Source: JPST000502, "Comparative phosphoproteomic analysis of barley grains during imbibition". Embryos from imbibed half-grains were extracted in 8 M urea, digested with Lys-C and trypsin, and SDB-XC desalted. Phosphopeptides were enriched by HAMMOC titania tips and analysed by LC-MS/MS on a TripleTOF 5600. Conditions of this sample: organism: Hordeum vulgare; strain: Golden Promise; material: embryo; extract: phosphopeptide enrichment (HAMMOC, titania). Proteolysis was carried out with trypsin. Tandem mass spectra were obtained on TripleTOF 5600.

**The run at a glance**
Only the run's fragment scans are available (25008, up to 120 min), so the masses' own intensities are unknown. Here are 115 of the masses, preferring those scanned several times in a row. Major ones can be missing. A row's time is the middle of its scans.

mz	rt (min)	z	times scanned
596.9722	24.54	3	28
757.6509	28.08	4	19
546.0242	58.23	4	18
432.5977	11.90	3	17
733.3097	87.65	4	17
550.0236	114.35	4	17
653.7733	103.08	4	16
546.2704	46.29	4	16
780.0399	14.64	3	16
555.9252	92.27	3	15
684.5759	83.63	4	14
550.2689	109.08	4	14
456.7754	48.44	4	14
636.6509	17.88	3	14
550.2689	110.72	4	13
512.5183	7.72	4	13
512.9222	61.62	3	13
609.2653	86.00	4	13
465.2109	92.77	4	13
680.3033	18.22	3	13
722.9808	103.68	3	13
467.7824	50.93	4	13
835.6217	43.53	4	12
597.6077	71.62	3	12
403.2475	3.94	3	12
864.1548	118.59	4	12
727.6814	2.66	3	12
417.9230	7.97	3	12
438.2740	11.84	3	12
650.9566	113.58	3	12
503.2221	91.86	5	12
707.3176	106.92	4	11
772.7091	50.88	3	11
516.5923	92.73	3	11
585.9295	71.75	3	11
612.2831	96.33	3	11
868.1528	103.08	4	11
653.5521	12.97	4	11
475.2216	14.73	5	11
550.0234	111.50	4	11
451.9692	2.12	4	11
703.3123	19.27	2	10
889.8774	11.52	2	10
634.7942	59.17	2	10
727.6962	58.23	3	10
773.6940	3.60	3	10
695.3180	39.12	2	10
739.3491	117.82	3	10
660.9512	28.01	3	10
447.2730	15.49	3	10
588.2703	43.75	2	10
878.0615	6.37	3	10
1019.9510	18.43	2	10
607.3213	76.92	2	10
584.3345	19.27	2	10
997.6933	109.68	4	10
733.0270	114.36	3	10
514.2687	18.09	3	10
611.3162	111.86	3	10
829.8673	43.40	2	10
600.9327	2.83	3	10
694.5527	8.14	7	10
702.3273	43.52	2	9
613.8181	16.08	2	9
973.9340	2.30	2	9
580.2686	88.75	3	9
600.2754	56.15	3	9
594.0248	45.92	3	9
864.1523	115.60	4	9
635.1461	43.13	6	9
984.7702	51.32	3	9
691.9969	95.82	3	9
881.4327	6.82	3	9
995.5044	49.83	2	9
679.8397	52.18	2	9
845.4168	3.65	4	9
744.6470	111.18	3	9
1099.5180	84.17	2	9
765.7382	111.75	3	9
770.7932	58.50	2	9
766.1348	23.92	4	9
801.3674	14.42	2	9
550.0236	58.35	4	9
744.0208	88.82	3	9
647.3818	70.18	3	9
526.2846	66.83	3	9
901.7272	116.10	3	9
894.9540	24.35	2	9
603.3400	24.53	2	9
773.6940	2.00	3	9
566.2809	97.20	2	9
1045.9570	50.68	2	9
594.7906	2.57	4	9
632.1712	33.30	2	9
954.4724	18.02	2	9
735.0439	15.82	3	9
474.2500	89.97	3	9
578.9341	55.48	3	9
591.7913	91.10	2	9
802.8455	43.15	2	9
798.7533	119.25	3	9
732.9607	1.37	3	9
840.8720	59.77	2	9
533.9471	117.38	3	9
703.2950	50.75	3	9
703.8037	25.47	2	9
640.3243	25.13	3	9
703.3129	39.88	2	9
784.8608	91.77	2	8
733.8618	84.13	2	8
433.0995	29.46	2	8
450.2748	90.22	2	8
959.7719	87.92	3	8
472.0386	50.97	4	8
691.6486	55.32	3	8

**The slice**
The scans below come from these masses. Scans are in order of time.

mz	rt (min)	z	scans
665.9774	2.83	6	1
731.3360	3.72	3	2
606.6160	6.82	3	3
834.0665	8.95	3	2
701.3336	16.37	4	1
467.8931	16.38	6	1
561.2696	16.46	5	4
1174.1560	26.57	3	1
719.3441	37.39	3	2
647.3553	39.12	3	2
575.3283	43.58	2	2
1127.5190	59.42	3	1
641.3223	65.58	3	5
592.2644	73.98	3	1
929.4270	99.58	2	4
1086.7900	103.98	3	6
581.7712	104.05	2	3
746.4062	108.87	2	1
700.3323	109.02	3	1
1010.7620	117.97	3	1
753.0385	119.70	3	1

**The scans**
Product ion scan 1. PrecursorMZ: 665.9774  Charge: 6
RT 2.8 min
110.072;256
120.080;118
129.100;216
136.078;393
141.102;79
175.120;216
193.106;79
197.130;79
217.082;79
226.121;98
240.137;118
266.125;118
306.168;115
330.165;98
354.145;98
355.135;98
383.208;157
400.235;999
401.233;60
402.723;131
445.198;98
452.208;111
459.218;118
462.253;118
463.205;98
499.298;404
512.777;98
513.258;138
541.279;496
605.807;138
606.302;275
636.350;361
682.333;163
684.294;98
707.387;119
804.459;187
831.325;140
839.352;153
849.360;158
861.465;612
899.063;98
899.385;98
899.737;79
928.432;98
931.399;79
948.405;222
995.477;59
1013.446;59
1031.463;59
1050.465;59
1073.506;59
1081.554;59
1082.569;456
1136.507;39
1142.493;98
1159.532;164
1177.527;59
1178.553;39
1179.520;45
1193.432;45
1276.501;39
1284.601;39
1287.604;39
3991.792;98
Peak annotations:
110.07  immonium H
120.08  immonium F
136.08  immonium Y
175.12  y1
197.13  internal PV
217.08  b2
226.12  internal PQ
266.13  internal HQ
330.17  internal TEV
354.15  b3
383.21  y3-NH3
400.24  y3
402.72  y7^2+
499.30  y4
512.78  y9^2+
541.28  y10^2+
605.81  y11^2+
636.35  y5
707.39  y6
804.46  y7
831.33  b7-H2O
849.36  b7
861.47  y8
931.40  b8-NH3
948.41  b8
1031.46  b9-H2O
1081.55  y10
1159.53  b10-H2O
1177.53  b10
1287.60  b11-H2O
What it could be:
1) ESHHQTEVTQKPVFDHQDSFSNDSEGYGPAHVPQR (prob. 90%)

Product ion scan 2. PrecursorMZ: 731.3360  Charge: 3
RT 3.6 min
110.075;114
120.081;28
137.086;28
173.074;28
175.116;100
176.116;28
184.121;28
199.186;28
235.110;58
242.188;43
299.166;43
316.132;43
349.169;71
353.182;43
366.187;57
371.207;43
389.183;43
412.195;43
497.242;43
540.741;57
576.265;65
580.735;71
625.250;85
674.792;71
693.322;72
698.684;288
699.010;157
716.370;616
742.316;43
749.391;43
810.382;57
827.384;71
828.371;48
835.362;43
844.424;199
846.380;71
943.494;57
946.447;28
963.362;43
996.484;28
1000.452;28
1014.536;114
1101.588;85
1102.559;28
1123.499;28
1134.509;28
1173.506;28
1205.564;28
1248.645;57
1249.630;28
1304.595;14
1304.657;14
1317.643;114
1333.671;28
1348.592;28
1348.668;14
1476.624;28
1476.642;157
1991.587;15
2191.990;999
Peak annotations:
120.08  immonium F
175.12  y1
235.11  a2
389.18  b6^2+
540.74  b9-H3PO4^2+
576.27  b10-H3PO4^2+
580.74  b9-H2O^2+
625.25  b10^2+
674.79  b11^2+
698.68  prec-H3PO4^3+
716.37  y7
835.36  y15-NH3^2+
844.42  y8
846.38  b7-H3PO4
943.49  y9
1000.45  b18-H2O^2+
1014.54  y10
1248.65  y12
1317.64  y13-H3PO4
1348.59  b11
1476.62  b12
2191.99  prec
What it could be:
1) DFSRRDS[Phospho]FSAVQPGNVSSR (prob. 55%)
2) DFSRRDSFS[Phospho]AVQPGNVSSR (prob. 20%)
3) DFS[Phospho]RRDSFSAVQPGNVSSR (prob. 10%)
Same sequence; the site is what is uncertain.

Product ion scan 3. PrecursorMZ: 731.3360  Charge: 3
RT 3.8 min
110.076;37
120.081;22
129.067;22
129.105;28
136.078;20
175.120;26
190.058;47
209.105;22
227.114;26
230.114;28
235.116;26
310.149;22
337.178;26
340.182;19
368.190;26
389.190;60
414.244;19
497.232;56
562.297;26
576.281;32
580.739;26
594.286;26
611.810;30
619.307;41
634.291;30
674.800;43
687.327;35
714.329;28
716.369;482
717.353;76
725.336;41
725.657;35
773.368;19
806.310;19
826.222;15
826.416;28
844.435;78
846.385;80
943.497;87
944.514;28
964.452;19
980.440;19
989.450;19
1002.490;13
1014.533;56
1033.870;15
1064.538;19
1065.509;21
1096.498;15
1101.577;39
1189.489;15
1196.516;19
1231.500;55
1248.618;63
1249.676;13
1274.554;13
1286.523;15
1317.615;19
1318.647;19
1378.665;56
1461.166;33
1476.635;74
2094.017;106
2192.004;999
Peak annotations:
120.08  immonium F
175.12  y1
389.19  b6^2+
497.23  b8-H3PO4^2+
562.30  y5
580.74  b9-H2O^2+
619.31  y6
674.80  b11^2+
716.37  y7
725.34  prec-H2O^3+
725.66  prec-NH3^3+
826.42  y8-H2O
844.44  y8
846.39  b7-H3PO4
943.50  y9
1014.53  y10
1096.50  prec^2+
1101.58  y11
1231.50  b10-H2O
1248.62  y12
1378.67  b12-H3PO4
1476.64  b12
2192.00  prec
What it could be:
1) DFSRRDS[Phospho]FSAVQPGNVSSR (prob. 80%)
2) DFS[Phospho]RRDSFSAVQPGNVSSR (prob. 20%)
Same sequence; the site is what is uncertain.

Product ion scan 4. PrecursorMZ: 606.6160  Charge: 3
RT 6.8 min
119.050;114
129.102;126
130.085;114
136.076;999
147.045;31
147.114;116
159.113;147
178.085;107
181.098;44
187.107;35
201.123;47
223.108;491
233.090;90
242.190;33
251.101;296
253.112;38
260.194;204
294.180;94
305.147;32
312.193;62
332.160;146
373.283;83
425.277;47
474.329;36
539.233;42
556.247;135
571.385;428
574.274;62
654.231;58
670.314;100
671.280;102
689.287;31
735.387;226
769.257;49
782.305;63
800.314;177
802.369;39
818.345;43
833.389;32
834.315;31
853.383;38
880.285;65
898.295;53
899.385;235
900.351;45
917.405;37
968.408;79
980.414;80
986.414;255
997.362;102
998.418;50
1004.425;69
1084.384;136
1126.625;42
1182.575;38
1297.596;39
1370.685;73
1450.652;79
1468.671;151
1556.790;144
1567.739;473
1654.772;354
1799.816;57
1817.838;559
Peak annotations:
129.10  y1-H2O
130.09  y1-NH3
136.08  immonium Y
147.11  y1
159.11  internal SV-CO
187.11  internal SV
223.11  a2
233.09  b2-H2O
251.10  b2
260.19  y2
294.18  internal PTL-H2O
312.19  internal PTL
332.16  b3-H2O
373.28  y3
425.28  internal PTLL
474.33  y4
571.39  y5
670.31  y11^2+
735.39  y13-H3PO4^2+
1126.63  y10-H3PO4
1370.69  y12-H3PO4
1450.65  y12-H2O
1468.67  y12
1556.79  y14-H3PO4
1567.74  y13
1654.77  y14
1817.84  prec
What it could be:
1) YSVEDSQRS[Phospho]DPTLLK (prob. 65%)
2) YSVEDS[Phospho]QRSDPTLLK (prob. 30%)
Same sequence; the site is what is uncertain.

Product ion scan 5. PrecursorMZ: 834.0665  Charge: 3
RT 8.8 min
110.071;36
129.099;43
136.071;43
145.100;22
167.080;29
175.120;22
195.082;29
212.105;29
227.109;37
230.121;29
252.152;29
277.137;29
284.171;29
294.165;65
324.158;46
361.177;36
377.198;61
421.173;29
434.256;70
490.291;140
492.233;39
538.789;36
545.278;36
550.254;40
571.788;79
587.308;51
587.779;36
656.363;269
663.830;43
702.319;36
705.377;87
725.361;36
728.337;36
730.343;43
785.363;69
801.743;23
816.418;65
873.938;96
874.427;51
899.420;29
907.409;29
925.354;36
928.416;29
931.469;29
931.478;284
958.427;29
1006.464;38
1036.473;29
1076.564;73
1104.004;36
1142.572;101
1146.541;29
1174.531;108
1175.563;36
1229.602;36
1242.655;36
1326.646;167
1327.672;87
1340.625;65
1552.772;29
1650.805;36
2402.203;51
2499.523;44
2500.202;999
Peak annotations:
110.07  immonium H
277.14  b2-NH3
294.17  b2
324.16  internal PPE
434.26  y4
490.29  b4
538.79  b10-H3PO4^2+
571.79  y11^2+
587.31  b11-H3PO4^2+
587.78  b10^2+
656.36  b6-H3PO4
663.83  y13^2+
705.38  y7
728.34  b13^2+
785.36  b14^2+
816.42  y8-H2O
873.94  y17^2+
931.47  y9
1076.56  b10-H3PO4
1104.00  y21^2+
1142.57  y11
1146.54  a10
1174.53  b10
1229.60  y12
1326.65  y13
1340.63  b12-H2O
1552.77  y15
What it could be:
1) HRPVPS[Phospho]PPPEPSPNPEAAELSSK (prob. 99%)

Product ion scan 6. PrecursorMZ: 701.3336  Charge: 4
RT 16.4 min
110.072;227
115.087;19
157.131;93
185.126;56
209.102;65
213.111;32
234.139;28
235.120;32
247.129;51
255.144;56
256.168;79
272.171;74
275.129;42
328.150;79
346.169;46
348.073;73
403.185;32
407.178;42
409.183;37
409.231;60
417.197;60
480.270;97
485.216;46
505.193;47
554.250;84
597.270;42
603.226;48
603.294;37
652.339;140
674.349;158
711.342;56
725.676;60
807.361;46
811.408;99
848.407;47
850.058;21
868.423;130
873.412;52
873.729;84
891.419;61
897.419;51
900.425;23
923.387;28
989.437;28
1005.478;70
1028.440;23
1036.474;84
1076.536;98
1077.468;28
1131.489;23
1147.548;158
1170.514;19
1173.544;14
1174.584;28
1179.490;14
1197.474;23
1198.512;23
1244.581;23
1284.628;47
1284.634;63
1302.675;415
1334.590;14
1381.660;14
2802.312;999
Peak annotations:
110.07  immonium H
157.13  a2
185.13  b2
255.14  y2-NH3
256.17  b3
272.17  y2
346.17  b10^3+
403.19  internal AHGH
409.23  y3
417.20  internal HHAA
480.27  y4
674.35  y6
711.34  y13^2+
725.68  y19^3+
811.41  y7
868.42  y8
873.41  y24^3+
1005.48  y9
1036.47  b10
1076.54  y10
1147.55  y11
1173.54  b11
1244.58  b12
1284.63  y12
1381.66  b13
2802.31  prec
What it could be:
1) LAAADADHRDHAHHHAAHGHGHAHPR (prob. 99%)

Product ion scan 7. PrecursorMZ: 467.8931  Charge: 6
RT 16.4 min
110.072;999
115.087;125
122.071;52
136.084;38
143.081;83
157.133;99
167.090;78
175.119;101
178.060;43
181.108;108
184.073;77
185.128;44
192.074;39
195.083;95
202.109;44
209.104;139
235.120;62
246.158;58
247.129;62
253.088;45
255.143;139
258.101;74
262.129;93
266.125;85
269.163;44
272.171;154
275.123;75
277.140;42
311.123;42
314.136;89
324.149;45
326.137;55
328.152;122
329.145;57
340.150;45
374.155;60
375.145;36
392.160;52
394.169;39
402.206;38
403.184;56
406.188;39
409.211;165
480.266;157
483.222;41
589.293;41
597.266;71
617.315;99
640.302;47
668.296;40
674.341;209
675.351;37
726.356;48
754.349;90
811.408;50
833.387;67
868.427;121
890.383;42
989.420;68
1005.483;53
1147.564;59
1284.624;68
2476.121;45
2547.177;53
The same neutral mass as scan 6, in a different charge state and at about the same time. Recurring here: that scan's y2, y4, y6, y7, y8, y9, y11 and y12.
Peak annotations:
110.07  immonium H
115.09  internal AA-CO
143.08  internal AA
157.13  a2
175.12  y1
181.11  internal HA-CO
185.13  b2
209.10  internal HA
235.12  internal HP
247.13  internal HH-CO
255.14  y2-NH3
266.13  internal AHG
272.17  y2
275.12  internal HH
329.15  internal AAAD
403.18  internal AHGH
480.27  y4
483.22  internal HAHH
617.32  y5
674.34  y6
675.35  y6 M+1
811.41  y7
868.43  y8
1005.48  y9
1147.56  y11
1284.62  y12
2476.12  y22
2547.18  y23
What it could be:
1) LAAADADHRDHAHHHAAHGHGHAHPR (prob. 90%)

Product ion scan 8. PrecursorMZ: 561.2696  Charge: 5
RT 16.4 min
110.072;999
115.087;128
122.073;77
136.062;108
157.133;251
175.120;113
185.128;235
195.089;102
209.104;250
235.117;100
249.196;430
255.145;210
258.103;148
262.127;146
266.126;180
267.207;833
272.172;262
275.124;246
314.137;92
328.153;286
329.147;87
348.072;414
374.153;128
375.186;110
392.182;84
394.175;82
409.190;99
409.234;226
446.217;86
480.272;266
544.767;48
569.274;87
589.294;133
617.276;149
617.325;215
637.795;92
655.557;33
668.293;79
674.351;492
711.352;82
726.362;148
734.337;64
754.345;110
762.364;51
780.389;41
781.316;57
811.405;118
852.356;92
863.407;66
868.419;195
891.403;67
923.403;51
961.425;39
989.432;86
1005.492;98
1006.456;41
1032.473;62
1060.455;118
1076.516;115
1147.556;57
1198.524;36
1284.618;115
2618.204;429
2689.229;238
The same neutral mass as scan 7, in a different charge state and at about the same time. The peaks in common include that scan's y4, y5, y6, y7, y8, y9, y11 and y12.
Peak annotations:
110.07  immonium H
157.13  a2
175.12  y1
185.13  b2
195.09  internal HG
209.10  internal HA
255.15  y2-NH3
266.13  internal AHG
272.17  y2
275.12  internal HH
329.15  internal AAAD
409.23  y3
480.27  y4
617.33  y5
674.35  y6
711.35  y13^2+
811.41  y7
868.42  y8
1005.49  y9
1076.52  y10
1147.56  y11
1284.62  y12
2618.20  y24
2689.23  y25
What it could be:
1) LAAADADHRDHAHHHAAHGHGHAHPR (prob. 99%)

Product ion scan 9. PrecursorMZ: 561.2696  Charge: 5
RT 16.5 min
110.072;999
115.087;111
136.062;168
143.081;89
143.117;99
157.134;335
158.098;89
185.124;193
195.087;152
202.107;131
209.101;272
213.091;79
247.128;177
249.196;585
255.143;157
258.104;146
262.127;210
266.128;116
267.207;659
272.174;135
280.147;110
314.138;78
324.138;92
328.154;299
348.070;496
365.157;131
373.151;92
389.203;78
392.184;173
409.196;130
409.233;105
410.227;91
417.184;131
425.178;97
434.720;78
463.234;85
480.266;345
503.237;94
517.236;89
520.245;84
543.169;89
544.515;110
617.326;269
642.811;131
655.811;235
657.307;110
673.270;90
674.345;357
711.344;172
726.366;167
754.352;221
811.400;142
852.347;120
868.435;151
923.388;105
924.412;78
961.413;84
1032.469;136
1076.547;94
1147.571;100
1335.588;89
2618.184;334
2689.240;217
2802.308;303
Same precursor as scan 8 and at about the same time. Recurring here: that scan's y5, y6, y7, y8, y11, y13^2+, y24 and y25.
Peak annotations:
110.07  immonium H
157.13  a2
255.14  y2-NH3
272.17  y2
409.20  internal DHR
409.23  y3
434.72  y8^2+
463.23  y4-NH3
480.27  y4
520.25  y14^3+
617.33  y5
642.81  y12^2+
674.35  y6
711.34  y13^2+
811.40  y7
868.44  y8
1147.57  y11
2618.18  y24
2689.24  y25
2802.31  prec
What it could be:
1) LAAADADHRDHAHHHAAHGHGHAHPR (prob. 99%)

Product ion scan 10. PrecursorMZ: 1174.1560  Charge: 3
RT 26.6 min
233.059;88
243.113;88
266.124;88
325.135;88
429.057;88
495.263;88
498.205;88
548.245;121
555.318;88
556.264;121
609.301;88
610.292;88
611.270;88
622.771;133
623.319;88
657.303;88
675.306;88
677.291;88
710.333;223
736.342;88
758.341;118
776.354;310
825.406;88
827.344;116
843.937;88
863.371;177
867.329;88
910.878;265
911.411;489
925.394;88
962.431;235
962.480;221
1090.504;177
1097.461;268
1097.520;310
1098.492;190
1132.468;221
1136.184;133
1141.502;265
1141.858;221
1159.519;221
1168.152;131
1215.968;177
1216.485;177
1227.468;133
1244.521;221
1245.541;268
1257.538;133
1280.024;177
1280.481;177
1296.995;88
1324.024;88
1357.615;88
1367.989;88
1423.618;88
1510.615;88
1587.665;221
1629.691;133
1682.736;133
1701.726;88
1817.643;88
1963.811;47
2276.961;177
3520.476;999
Peak annotations:
495.26  y4
609.30  y6
622.77  y12^2+
657.30  b7-H2O
675.31  b7
710.33  y7
736.34  y14^2+
758.34  b8-H2O
776.35  b8
910.88  y17^2+
911.41  y9
1090.50  b11
1132.47  y22^2+
1141.50  prec-H3PO4^3+
1159.52  b12-H3PO4
1168.15  prec-H2O^3+
1215.97  y23^2+
1244.52  y12
1257.54  b12
1280.02  y24^2+
1357.62  y13
1510.62  b15-H2O
1629.69  b16
1682.74  b17-H2O
2276.96  b22
3520.48  prec
What it could be:
1) WVSSSGATSVQS[Phospho]PSSTASM[Oxidation]DNIM[Oxidation]GESNTGGFSNK (prob. 75%)
2) other (prob. 25%)

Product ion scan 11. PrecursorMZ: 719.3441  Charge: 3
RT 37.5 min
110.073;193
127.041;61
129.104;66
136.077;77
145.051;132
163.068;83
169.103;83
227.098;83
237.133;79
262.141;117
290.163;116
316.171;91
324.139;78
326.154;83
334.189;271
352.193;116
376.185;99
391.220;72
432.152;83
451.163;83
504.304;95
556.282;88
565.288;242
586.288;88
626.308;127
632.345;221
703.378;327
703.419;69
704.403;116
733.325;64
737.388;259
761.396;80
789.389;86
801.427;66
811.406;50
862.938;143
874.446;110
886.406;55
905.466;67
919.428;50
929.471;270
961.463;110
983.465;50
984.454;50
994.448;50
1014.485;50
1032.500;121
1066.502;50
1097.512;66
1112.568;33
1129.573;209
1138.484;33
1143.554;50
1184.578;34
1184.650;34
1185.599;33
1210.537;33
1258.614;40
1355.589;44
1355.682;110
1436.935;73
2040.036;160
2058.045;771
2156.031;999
Peak annotations:
110.07  immonium H
129.10  y1-H2O
262.14  y2
334.19  b3-H3PO4
376.19  y3
556.28  y10-H2O^2+
565.29  y10^2+
737.39  y6
862.94  y16^2+
874.45  y7
1129.57  y10
1258.61  y11
2156.03  prec
What it could be:
1) T[Phospho]LHGLQAPEPASHTLFNDK (prob. 99%)

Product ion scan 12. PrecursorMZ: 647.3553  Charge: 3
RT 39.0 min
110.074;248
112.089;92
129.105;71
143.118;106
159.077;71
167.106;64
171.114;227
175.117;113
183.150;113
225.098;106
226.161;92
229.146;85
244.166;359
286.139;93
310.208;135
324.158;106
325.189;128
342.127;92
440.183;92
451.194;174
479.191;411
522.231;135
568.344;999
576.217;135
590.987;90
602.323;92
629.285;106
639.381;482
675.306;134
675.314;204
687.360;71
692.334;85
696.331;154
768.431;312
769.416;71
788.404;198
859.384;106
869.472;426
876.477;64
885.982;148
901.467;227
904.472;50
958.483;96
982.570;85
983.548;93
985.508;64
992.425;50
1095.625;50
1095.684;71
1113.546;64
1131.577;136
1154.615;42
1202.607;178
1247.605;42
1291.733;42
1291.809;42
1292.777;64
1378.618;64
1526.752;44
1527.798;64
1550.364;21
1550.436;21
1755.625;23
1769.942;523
Peak annotations:
143.12  a2
171.11  b2
244.17  y2
325.19  internal PLN
342.13  internal PED
479.19  internal PEDH
568.34  y5
639.38  y6
675.31  internal PEDHPV
768.43  y7
869.47  y8
876.48  y16-H2O^2+
958.48  b9
982.57  y9
1095.63  y10
1154.62  b11-H2O
1769.94  y16
What it could be:
1) VAPEDHPVLLTEAPLNPK (prob. 90%)

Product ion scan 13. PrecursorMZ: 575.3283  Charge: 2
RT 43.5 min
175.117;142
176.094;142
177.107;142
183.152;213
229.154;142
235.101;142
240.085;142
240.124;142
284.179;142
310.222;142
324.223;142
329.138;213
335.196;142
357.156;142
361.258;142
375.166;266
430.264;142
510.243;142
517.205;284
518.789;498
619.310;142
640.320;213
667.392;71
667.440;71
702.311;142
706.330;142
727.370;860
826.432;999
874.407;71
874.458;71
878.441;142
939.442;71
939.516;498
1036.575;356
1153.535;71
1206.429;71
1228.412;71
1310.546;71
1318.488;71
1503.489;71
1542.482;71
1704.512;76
Peak annotations:
183.15  a2
324.22  b3
335.20  y3
518.79  y10^2+
640.32  y6
727.37  y7
826.43  y8
939.52  y9
1036.58  y10
What it could be:
1) IPLVSFTGSTK (prob. 99%)

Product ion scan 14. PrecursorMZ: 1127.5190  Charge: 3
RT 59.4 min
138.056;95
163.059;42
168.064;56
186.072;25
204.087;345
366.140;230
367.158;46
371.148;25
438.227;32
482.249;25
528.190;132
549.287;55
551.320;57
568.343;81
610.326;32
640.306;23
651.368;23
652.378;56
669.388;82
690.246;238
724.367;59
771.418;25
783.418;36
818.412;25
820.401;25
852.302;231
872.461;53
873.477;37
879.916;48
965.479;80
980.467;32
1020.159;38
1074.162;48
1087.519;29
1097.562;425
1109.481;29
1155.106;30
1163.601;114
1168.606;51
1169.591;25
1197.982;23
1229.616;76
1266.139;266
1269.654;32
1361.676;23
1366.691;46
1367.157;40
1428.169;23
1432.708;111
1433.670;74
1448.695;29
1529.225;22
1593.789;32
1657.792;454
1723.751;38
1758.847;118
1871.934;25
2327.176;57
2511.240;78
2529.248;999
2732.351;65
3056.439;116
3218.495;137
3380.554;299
Peak annotations:
138.06  HexNAc fragment
168.06  HexNAc-2H2O
204.09  HexNAc
366.14  HexHexNAc
438.23  b5-NH3
528.19  Hex2HexNAc
549.29  y9^2+
551.32  b6-NH3
568.34  b6
610.33  y5
652.38  b7-NH3
669.39  b7
724.37  y6
820.40  y15-H2O^2+
879.92  y16^2+
965.48  Y3^3+
1097.56  y9
1163.60  Y0^2+
1168.61  y10
1229.62  b13
1269.65  y11
1366.69  Y2^2+
1593.79  y15-CH4SO
1657.79  y15
1758.85  y16
1871.93  y17
2529.25  Y1
2732.35  Y2
3056.44  Y4
3218.50  Y5
3380.55  prec
What it could be:
1) VAVAN[Glycan:HexNAc2Hex4]ITPGSM[Oxidation]TAPYLNTQSFK (prob. 90%)

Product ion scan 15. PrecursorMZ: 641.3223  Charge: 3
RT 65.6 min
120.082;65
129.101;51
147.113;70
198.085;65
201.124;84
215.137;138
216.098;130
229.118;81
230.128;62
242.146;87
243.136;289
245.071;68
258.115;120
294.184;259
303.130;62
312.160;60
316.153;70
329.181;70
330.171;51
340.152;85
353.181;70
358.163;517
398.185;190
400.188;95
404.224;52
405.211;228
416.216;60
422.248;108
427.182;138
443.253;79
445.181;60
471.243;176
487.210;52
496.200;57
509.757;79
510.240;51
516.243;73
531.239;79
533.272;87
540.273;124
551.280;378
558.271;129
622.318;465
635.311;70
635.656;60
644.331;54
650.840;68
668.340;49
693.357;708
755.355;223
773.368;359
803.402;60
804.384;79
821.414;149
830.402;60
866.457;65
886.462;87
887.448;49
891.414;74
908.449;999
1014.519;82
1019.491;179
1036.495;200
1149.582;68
Peak annotations:
120.08  immonium F
129.10  y1-H2O
147.11  y1
198.09  internal SQ-H2O
201.12  internal LS
215.14  a2
216.10  internal SQ
229.12  internal DL
243.14  b2
294.18  y2
303.13  internal SSQ
316.15  internal DLS
329.18  internal SQL
330.17  a3
340.15  b3-H2O
358.16  b3
405.21  y3-NH3
416.22  internal LSSQ
422.25  y3
443.25  a4
471.24  b4
509.76  y9-H2O^2+
510.24  y9-NH3^2+
533.27  y4-H2O
540.27  b5-H2O
551.28  y4
558.27  b5
622.32  y5
635.31  prec-H2O^3+
635.66  prec-NH3^3+
693.36  y6
755.36  b7-H2O
773.37  b7
803.40  y7-H2O
804.38  y7-NH3
821.41  y7
886.46  b8
891.41  y8-NH3
908.45  y8
1014.52  b9
1019.49  y9-NH3
1036.50  y9
1149.58  y10
What it could be:
1) IEDLSSQLQSQAAEQFK (prob. 99%)

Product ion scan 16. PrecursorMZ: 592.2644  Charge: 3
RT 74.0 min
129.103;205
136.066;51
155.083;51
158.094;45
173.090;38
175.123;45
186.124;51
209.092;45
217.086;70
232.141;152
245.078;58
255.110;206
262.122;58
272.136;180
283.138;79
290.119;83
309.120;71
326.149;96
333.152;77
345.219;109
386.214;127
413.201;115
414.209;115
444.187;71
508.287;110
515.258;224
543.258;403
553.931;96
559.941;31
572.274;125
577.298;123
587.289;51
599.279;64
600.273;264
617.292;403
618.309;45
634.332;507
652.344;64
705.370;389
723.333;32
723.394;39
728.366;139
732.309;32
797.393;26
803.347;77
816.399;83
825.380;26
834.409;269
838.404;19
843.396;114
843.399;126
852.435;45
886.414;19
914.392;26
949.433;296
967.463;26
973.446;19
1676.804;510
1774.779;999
Peak annotations:
158.09  y1-NH3
186.12  internal GK
232.14  y2
245.08  internal DE
255.11  b2-NH3
272.14  b2
326.15  b3-NH3
386.21  a4
413.20  b8-H2O^2+
414.21  b4
508.29  y4
515.26  a5
543.26  b5
600.27  b6
634.33  y6-H3PO4
705.37  y7-H3PO4
723.33  b14-H3PO4^2+
728.37  b7
732.31  y6
803.35  y7
825.38  b8-H2O
834.41  y8-H3PO4
843.40  b8
949.43  y9-H3PO4
1774.78  prec
What it could be:
1) DRAAEGKDEAGS[Phospho]YLGR (prob. 99%)

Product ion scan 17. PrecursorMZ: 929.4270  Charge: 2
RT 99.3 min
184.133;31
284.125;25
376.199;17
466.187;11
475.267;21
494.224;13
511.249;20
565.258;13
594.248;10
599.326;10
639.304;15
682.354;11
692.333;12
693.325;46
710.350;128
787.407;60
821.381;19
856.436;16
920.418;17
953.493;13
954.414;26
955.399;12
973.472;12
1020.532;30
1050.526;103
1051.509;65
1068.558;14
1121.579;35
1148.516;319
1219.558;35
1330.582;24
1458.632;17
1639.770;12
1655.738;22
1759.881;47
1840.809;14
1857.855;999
Peak annotations:
284.13  b3
376.20  y3
475.27  y4
494.22  b5-NH3
511.25  b5
639.30  b6
682.35  a7
692.33  b7-H2O
693.33  b7-NH3
710.35  b7
787.41  y7
856.44  y8-H3PO4
920.42  prec-H2O^2+
953.49  y9-H3PO4
954.41  y8
973.47  b10-H3PO4
1050.53  y10-H3PO4
1121.58  y11-H3PO4
1148.52  y10
1219.56  y11
1330.58  y12-NH3
1458.63  y13-NH3
1857.86  prec
What it could be:
1) GPEVQQAPPS[Phospho]PSQVSNR (prob. 98%)

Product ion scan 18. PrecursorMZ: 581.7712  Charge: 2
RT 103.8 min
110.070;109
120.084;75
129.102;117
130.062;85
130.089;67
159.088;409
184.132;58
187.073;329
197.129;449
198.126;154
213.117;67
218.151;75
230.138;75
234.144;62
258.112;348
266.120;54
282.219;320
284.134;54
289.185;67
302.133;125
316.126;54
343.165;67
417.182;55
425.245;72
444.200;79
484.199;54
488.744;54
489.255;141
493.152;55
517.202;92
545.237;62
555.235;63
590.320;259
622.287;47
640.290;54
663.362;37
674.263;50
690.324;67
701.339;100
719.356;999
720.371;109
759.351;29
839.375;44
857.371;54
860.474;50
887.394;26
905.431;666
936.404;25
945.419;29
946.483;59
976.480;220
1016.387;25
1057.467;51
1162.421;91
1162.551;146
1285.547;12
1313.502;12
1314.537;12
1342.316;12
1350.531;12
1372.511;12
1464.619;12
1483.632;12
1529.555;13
Peak annotations:
129.10  y1-H2O
130.09  y1-NH3
187.07  b2
218.15  y2
258.11  b3
289.19  y3
343.17  internal AEAA
417.18  internal WET
488.74  y9^2+
590.32  y6
701.34  y7-H2O
719.36  y7
905.43  y8
976.48  y9
1162.55  prec
What it could be:
1) DAAWETAEAAK (prob. 99%)

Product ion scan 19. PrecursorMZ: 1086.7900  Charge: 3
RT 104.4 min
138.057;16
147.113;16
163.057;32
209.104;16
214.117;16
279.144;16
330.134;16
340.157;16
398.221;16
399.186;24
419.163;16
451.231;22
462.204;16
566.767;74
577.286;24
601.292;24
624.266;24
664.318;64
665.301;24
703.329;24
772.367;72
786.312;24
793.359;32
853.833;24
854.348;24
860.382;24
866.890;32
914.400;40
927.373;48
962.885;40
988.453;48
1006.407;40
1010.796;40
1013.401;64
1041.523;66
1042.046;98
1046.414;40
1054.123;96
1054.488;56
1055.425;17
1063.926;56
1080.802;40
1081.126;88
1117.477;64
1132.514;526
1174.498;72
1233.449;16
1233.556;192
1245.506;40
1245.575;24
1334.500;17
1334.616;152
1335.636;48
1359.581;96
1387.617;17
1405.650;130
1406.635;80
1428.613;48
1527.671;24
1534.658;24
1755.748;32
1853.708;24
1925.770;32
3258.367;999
Peak annotations:
147.11  y1
209.10  internal HA
398.22  b3
399.19  internal PTEA
566.77  y10^2+
577.29  y5
664.32  y6
703.33  y13^2+
772.37  b7
793.36  y7
853.83  b16-H2O^2+
866.89  y16^2+
927.37  b17^2+
962.89  b18^2+
988.45  b9
1013.40  b19^2+
1054.12  prec-H3PO4^3+
1055.43  b20-NH3^2+
1063.93  b20^2+
1080.80  prec-H2O^3+
1081.13  prec-NH3^3+
1117.48  b10
1132.51  y10
1174.50  b11
1233.56  y11
1334.62  y12
1359.58  b13
1387.62  y13-H2O
1405.65  y13
1428.61  b14-H3PO4
1534.66  y14
1755.75  b17-H3PO4
1853.71  b17
3258.37  prec
What it could be:
1) FLHASTDSEEGANS[Phospho]PTEATTPNQESTEEAK (prob. 98%)

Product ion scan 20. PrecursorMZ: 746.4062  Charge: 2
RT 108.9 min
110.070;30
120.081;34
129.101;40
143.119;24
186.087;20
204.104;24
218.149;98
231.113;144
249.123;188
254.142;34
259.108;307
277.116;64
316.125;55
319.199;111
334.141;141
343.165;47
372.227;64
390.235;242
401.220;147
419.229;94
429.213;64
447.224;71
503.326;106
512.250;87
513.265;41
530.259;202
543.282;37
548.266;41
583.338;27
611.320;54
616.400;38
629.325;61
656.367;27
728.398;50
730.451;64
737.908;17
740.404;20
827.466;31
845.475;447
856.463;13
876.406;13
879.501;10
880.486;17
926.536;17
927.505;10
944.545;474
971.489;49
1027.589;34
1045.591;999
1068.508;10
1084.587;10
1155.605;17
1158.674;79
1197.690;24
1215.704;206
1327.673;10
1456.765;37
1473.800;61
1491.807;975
Peak annotations:
120.08  immonium F
218.15  y2
249.12  a2
259.11  b2-H2O
277.12  b2
316.13  b3-H2O
319.20  y3
334.14  b3
372.23  y4-H2O
390.24  y4
419.23  a4
429.21  b4-H2O
447.22  b4
503.33  y5
530.26  b5-H2O
548.27  b5
616.40  y6
629.33  b6-H2O
730.45  y7
827.47  y8-H2O
845.48  y8
876.41  b8
926.54  y9-H2O
927.51  y9-NH3
944.55  y9
971.49  b9-H2O
1027.59  y10-H2O
1045.59  y10
1084.59  b10-H2O
1155.61  b11-H2O
1158.67  y11
1197.69  y12-H2O
1215.70  y12
1327.67  b13-H2O
1491.81  prec
What it could be:
1) EFGLTVDNLIATAK (prob. 99%)

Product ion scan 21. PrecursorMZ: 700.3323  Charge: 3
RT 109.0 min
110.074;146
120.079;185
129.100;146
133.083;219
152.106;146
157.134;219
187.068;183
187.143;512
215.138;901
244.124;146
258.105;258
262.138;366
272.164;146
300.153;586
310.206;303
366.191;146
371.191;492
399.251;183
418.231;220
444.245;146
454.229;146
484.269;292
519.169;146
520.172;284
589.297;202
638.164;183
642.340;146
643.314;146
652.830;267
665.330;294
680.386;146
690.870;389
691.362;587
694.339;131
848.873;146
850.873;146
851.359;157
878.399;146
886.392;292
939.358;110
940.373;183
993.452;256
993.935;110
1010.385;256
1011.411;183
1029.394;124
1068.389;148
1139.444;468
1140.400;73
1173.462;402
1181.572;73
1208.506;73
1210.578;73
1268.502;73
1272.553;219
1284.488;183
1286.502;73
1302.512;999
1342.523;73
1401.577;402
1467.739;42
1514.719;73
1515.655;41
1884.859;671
Peak annotations:
187.14  a2
215.14  b2
262.14  y2
300.15  internal LAD
371.19  internal LADA
418.23  y4
643.31  y6-NH3
680.39  b7-H2O
694.34  prec-H2O^3+
850.87  y13^2+
886.39  y14^2+
993.45  y16^2+
1068.39  y7
1139.44  y8
1284.49  y9-H2O
1302.51  y9
1401.58  y10
1884.86  y15
What it could be:
1) LTLADALVYAC[Glutathione]NQGVDK (prob. 75%)
2) other (prob. 25%)

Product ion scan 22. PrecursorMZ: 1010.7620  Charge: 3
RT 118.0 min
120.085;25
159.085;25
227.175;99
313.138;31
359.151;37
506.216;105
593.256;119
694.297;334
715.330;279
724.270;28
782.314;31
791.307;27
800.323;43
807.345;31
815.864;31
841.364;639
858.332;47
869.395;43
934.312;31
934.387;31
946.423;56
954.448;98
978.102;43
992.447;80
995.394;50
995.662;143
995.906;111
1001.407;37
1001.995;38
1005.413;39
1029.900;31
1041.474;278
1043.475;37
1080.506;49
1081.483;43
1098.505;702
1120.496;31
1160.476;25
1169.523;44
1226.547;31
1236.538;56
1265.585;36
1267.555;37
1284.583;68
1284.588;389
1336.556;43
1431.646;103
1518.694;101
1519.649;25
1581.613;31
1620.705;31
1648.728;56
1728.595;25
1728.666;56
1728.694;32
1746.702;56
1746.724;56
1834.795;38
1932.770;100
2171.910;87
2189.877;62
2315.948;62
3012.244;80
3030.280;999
Peak annotations:
359.15  b4
506.22  y4
593.26  y5
694.30  y6
715.33  b7
791.31  b17-H2O^2+
800.32  b17^2+
841.36  y7
869.40  b9
934.39  y26^3+
946.42  b20-H3PO4^2+
954.45  y8
978.10  prec-H3PO4^3+
995.39  b20^2+
1029.90  b21-H2O^2+
1041.47  y9
1043.48  b11
1080.51  y10-H2O
1081.48  y10-NH3
1098.51  y10
1160.48  b23-NH3^2+
1169.52  b13-H3PO4
1226.55  b14-H3PO4
1236.54  y23^2+
1267.56  y11-NH3
1284.58  y11
1336.56  y25^2+
1431.65  y12
1518.69  y13
1581.61  b17-H2O
1648.73  b18-H3PO4
1728.69  b18-H2O
1746.70  b18
1746.72  y16-NH3
1834.80  b19-H3PO4
1932.77  b19
2171.91  b22-H2O
2189.88  b22
2315.95  y22
What it could be:
1) SAAEAERPGSSGS[Phospho]GSTSFWGSIFTSSEDR (prob. 70%)
2) SAAEAERPGSSGSGS[Phospho]TSFWGSIFTSSEDR (prob. 15%)
3) SAAEAERPGS[Phospho]SGSGSTSFWGSIFTSSEDR (prob. 5%)
4) SAAEAERPGSS[Phospho]GSGSTSFWGSIFTSSEDR (prob. 5%)
Same sequence; the site is what is uncertain.

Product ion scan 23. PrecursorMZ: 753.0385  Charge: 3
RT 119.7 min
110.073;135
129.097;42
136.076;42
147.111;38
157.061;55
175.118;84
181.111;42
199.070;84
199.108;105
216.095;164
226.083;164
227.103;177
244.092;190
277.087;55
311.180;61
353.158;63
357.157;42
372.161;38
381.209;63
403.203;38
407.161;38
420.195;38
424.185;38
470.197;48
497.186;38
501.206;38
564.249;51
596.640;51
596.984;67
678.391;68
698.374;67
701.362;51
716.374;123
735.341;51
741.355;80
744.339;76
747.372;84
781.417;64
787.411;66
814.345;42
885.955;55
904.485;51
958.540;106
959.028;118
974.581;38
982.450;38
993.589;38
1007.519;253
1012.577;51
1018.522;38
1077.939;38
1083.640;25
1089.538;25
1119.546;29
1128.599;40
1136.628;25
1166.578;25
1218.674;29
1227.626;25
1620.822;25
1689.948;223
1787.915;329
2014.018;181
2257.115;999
Peak annotations:
110.07  immonium H
147.11  y1
199.11  internal PT
216.10  a2
226.08  b2-H2O
227.10  internal EP
244.09  b2
381.21  y3
470.20  b4
698.37  y6-H2O
716.37  y6
747.37  prec-NH3^3+
781.42  y13^2+
787.41  y7
885.96  y15-NH3^2+
958.54  y17-H3PO4^2+
982.45  b17^2+
1007.52  y17^2+
1012.58  y9
1689.95  y15-H3PO4
1787.92  y15
2014.02  y17
2257.12  prec
What it could be:
1) NEPEPEIIRS[Phospho]PKAPTHSFK (prob. 99%)

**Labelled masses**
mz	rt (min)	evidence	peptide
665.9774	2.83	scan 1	ESHHQTEVTQKPVFDHQDSFSNDSEGYGPAHVPQR
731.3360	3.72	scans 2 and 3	DFSRRDS[Phospho]FSAVQPGNVSSR (site uncertain)
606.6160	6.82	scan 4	YSVEDSQRS[Phospho]DPTLLK (site uncertain)
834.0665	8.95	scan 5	HRPVPS[Phospho]PPPEPSPNPEAAELSSK
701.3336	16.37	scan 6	LAAADADHRDHAHHHAAHGHGHAHPR
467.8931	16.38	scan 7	LAAADADHRDHAHHHAAHGHGHAHPR
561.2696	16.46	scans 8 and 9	LAAADADHRDHAHHHAAHGHGHAHPR
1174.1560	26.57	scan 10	WVSSSGATSVQS[Phospho]PSSTASM[Oxidation]DNIM[Oxidation]GESNTGGFSNK (uncertain)
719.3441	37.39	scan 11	T[Phospho]LHGLQAPEPASHTLFNDK
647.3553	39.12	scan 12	VAPEDHPVLLTEAPLNPK
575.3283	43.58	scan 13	IPLVSFTGSTK
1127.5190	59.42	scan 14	VAVAN[Glycan:HexNAc2Hex4]ITPGSM[Oxidation]TAPYLNTQSFK
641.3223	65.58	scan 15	IEDLSSQLQSQAAEQFK
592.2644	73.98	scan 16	DRAAEGKDEAGS[Phospho]YLGR
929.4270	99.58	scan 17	GPEVQQAPPS[Phospho]PSQVSNR
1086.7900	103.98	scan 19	FLHASTDSEEGANS[Phospho]PTEATTPNQESTEEAK
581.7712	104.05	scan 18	DAAWETAEAAK
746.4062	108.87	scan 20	EFGLTVDNLIATAK
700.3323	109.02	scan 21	LTLADALVYAC[Glutathione]NQGVDK (uncertain)
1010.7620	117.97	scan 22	SAAEAERPGSSGS[Phospho]GSTSFWGSIFTSSEDR (site uncertain)
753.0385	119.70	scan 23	NEPEPEIIRS[Phospho]PKAPTHSFK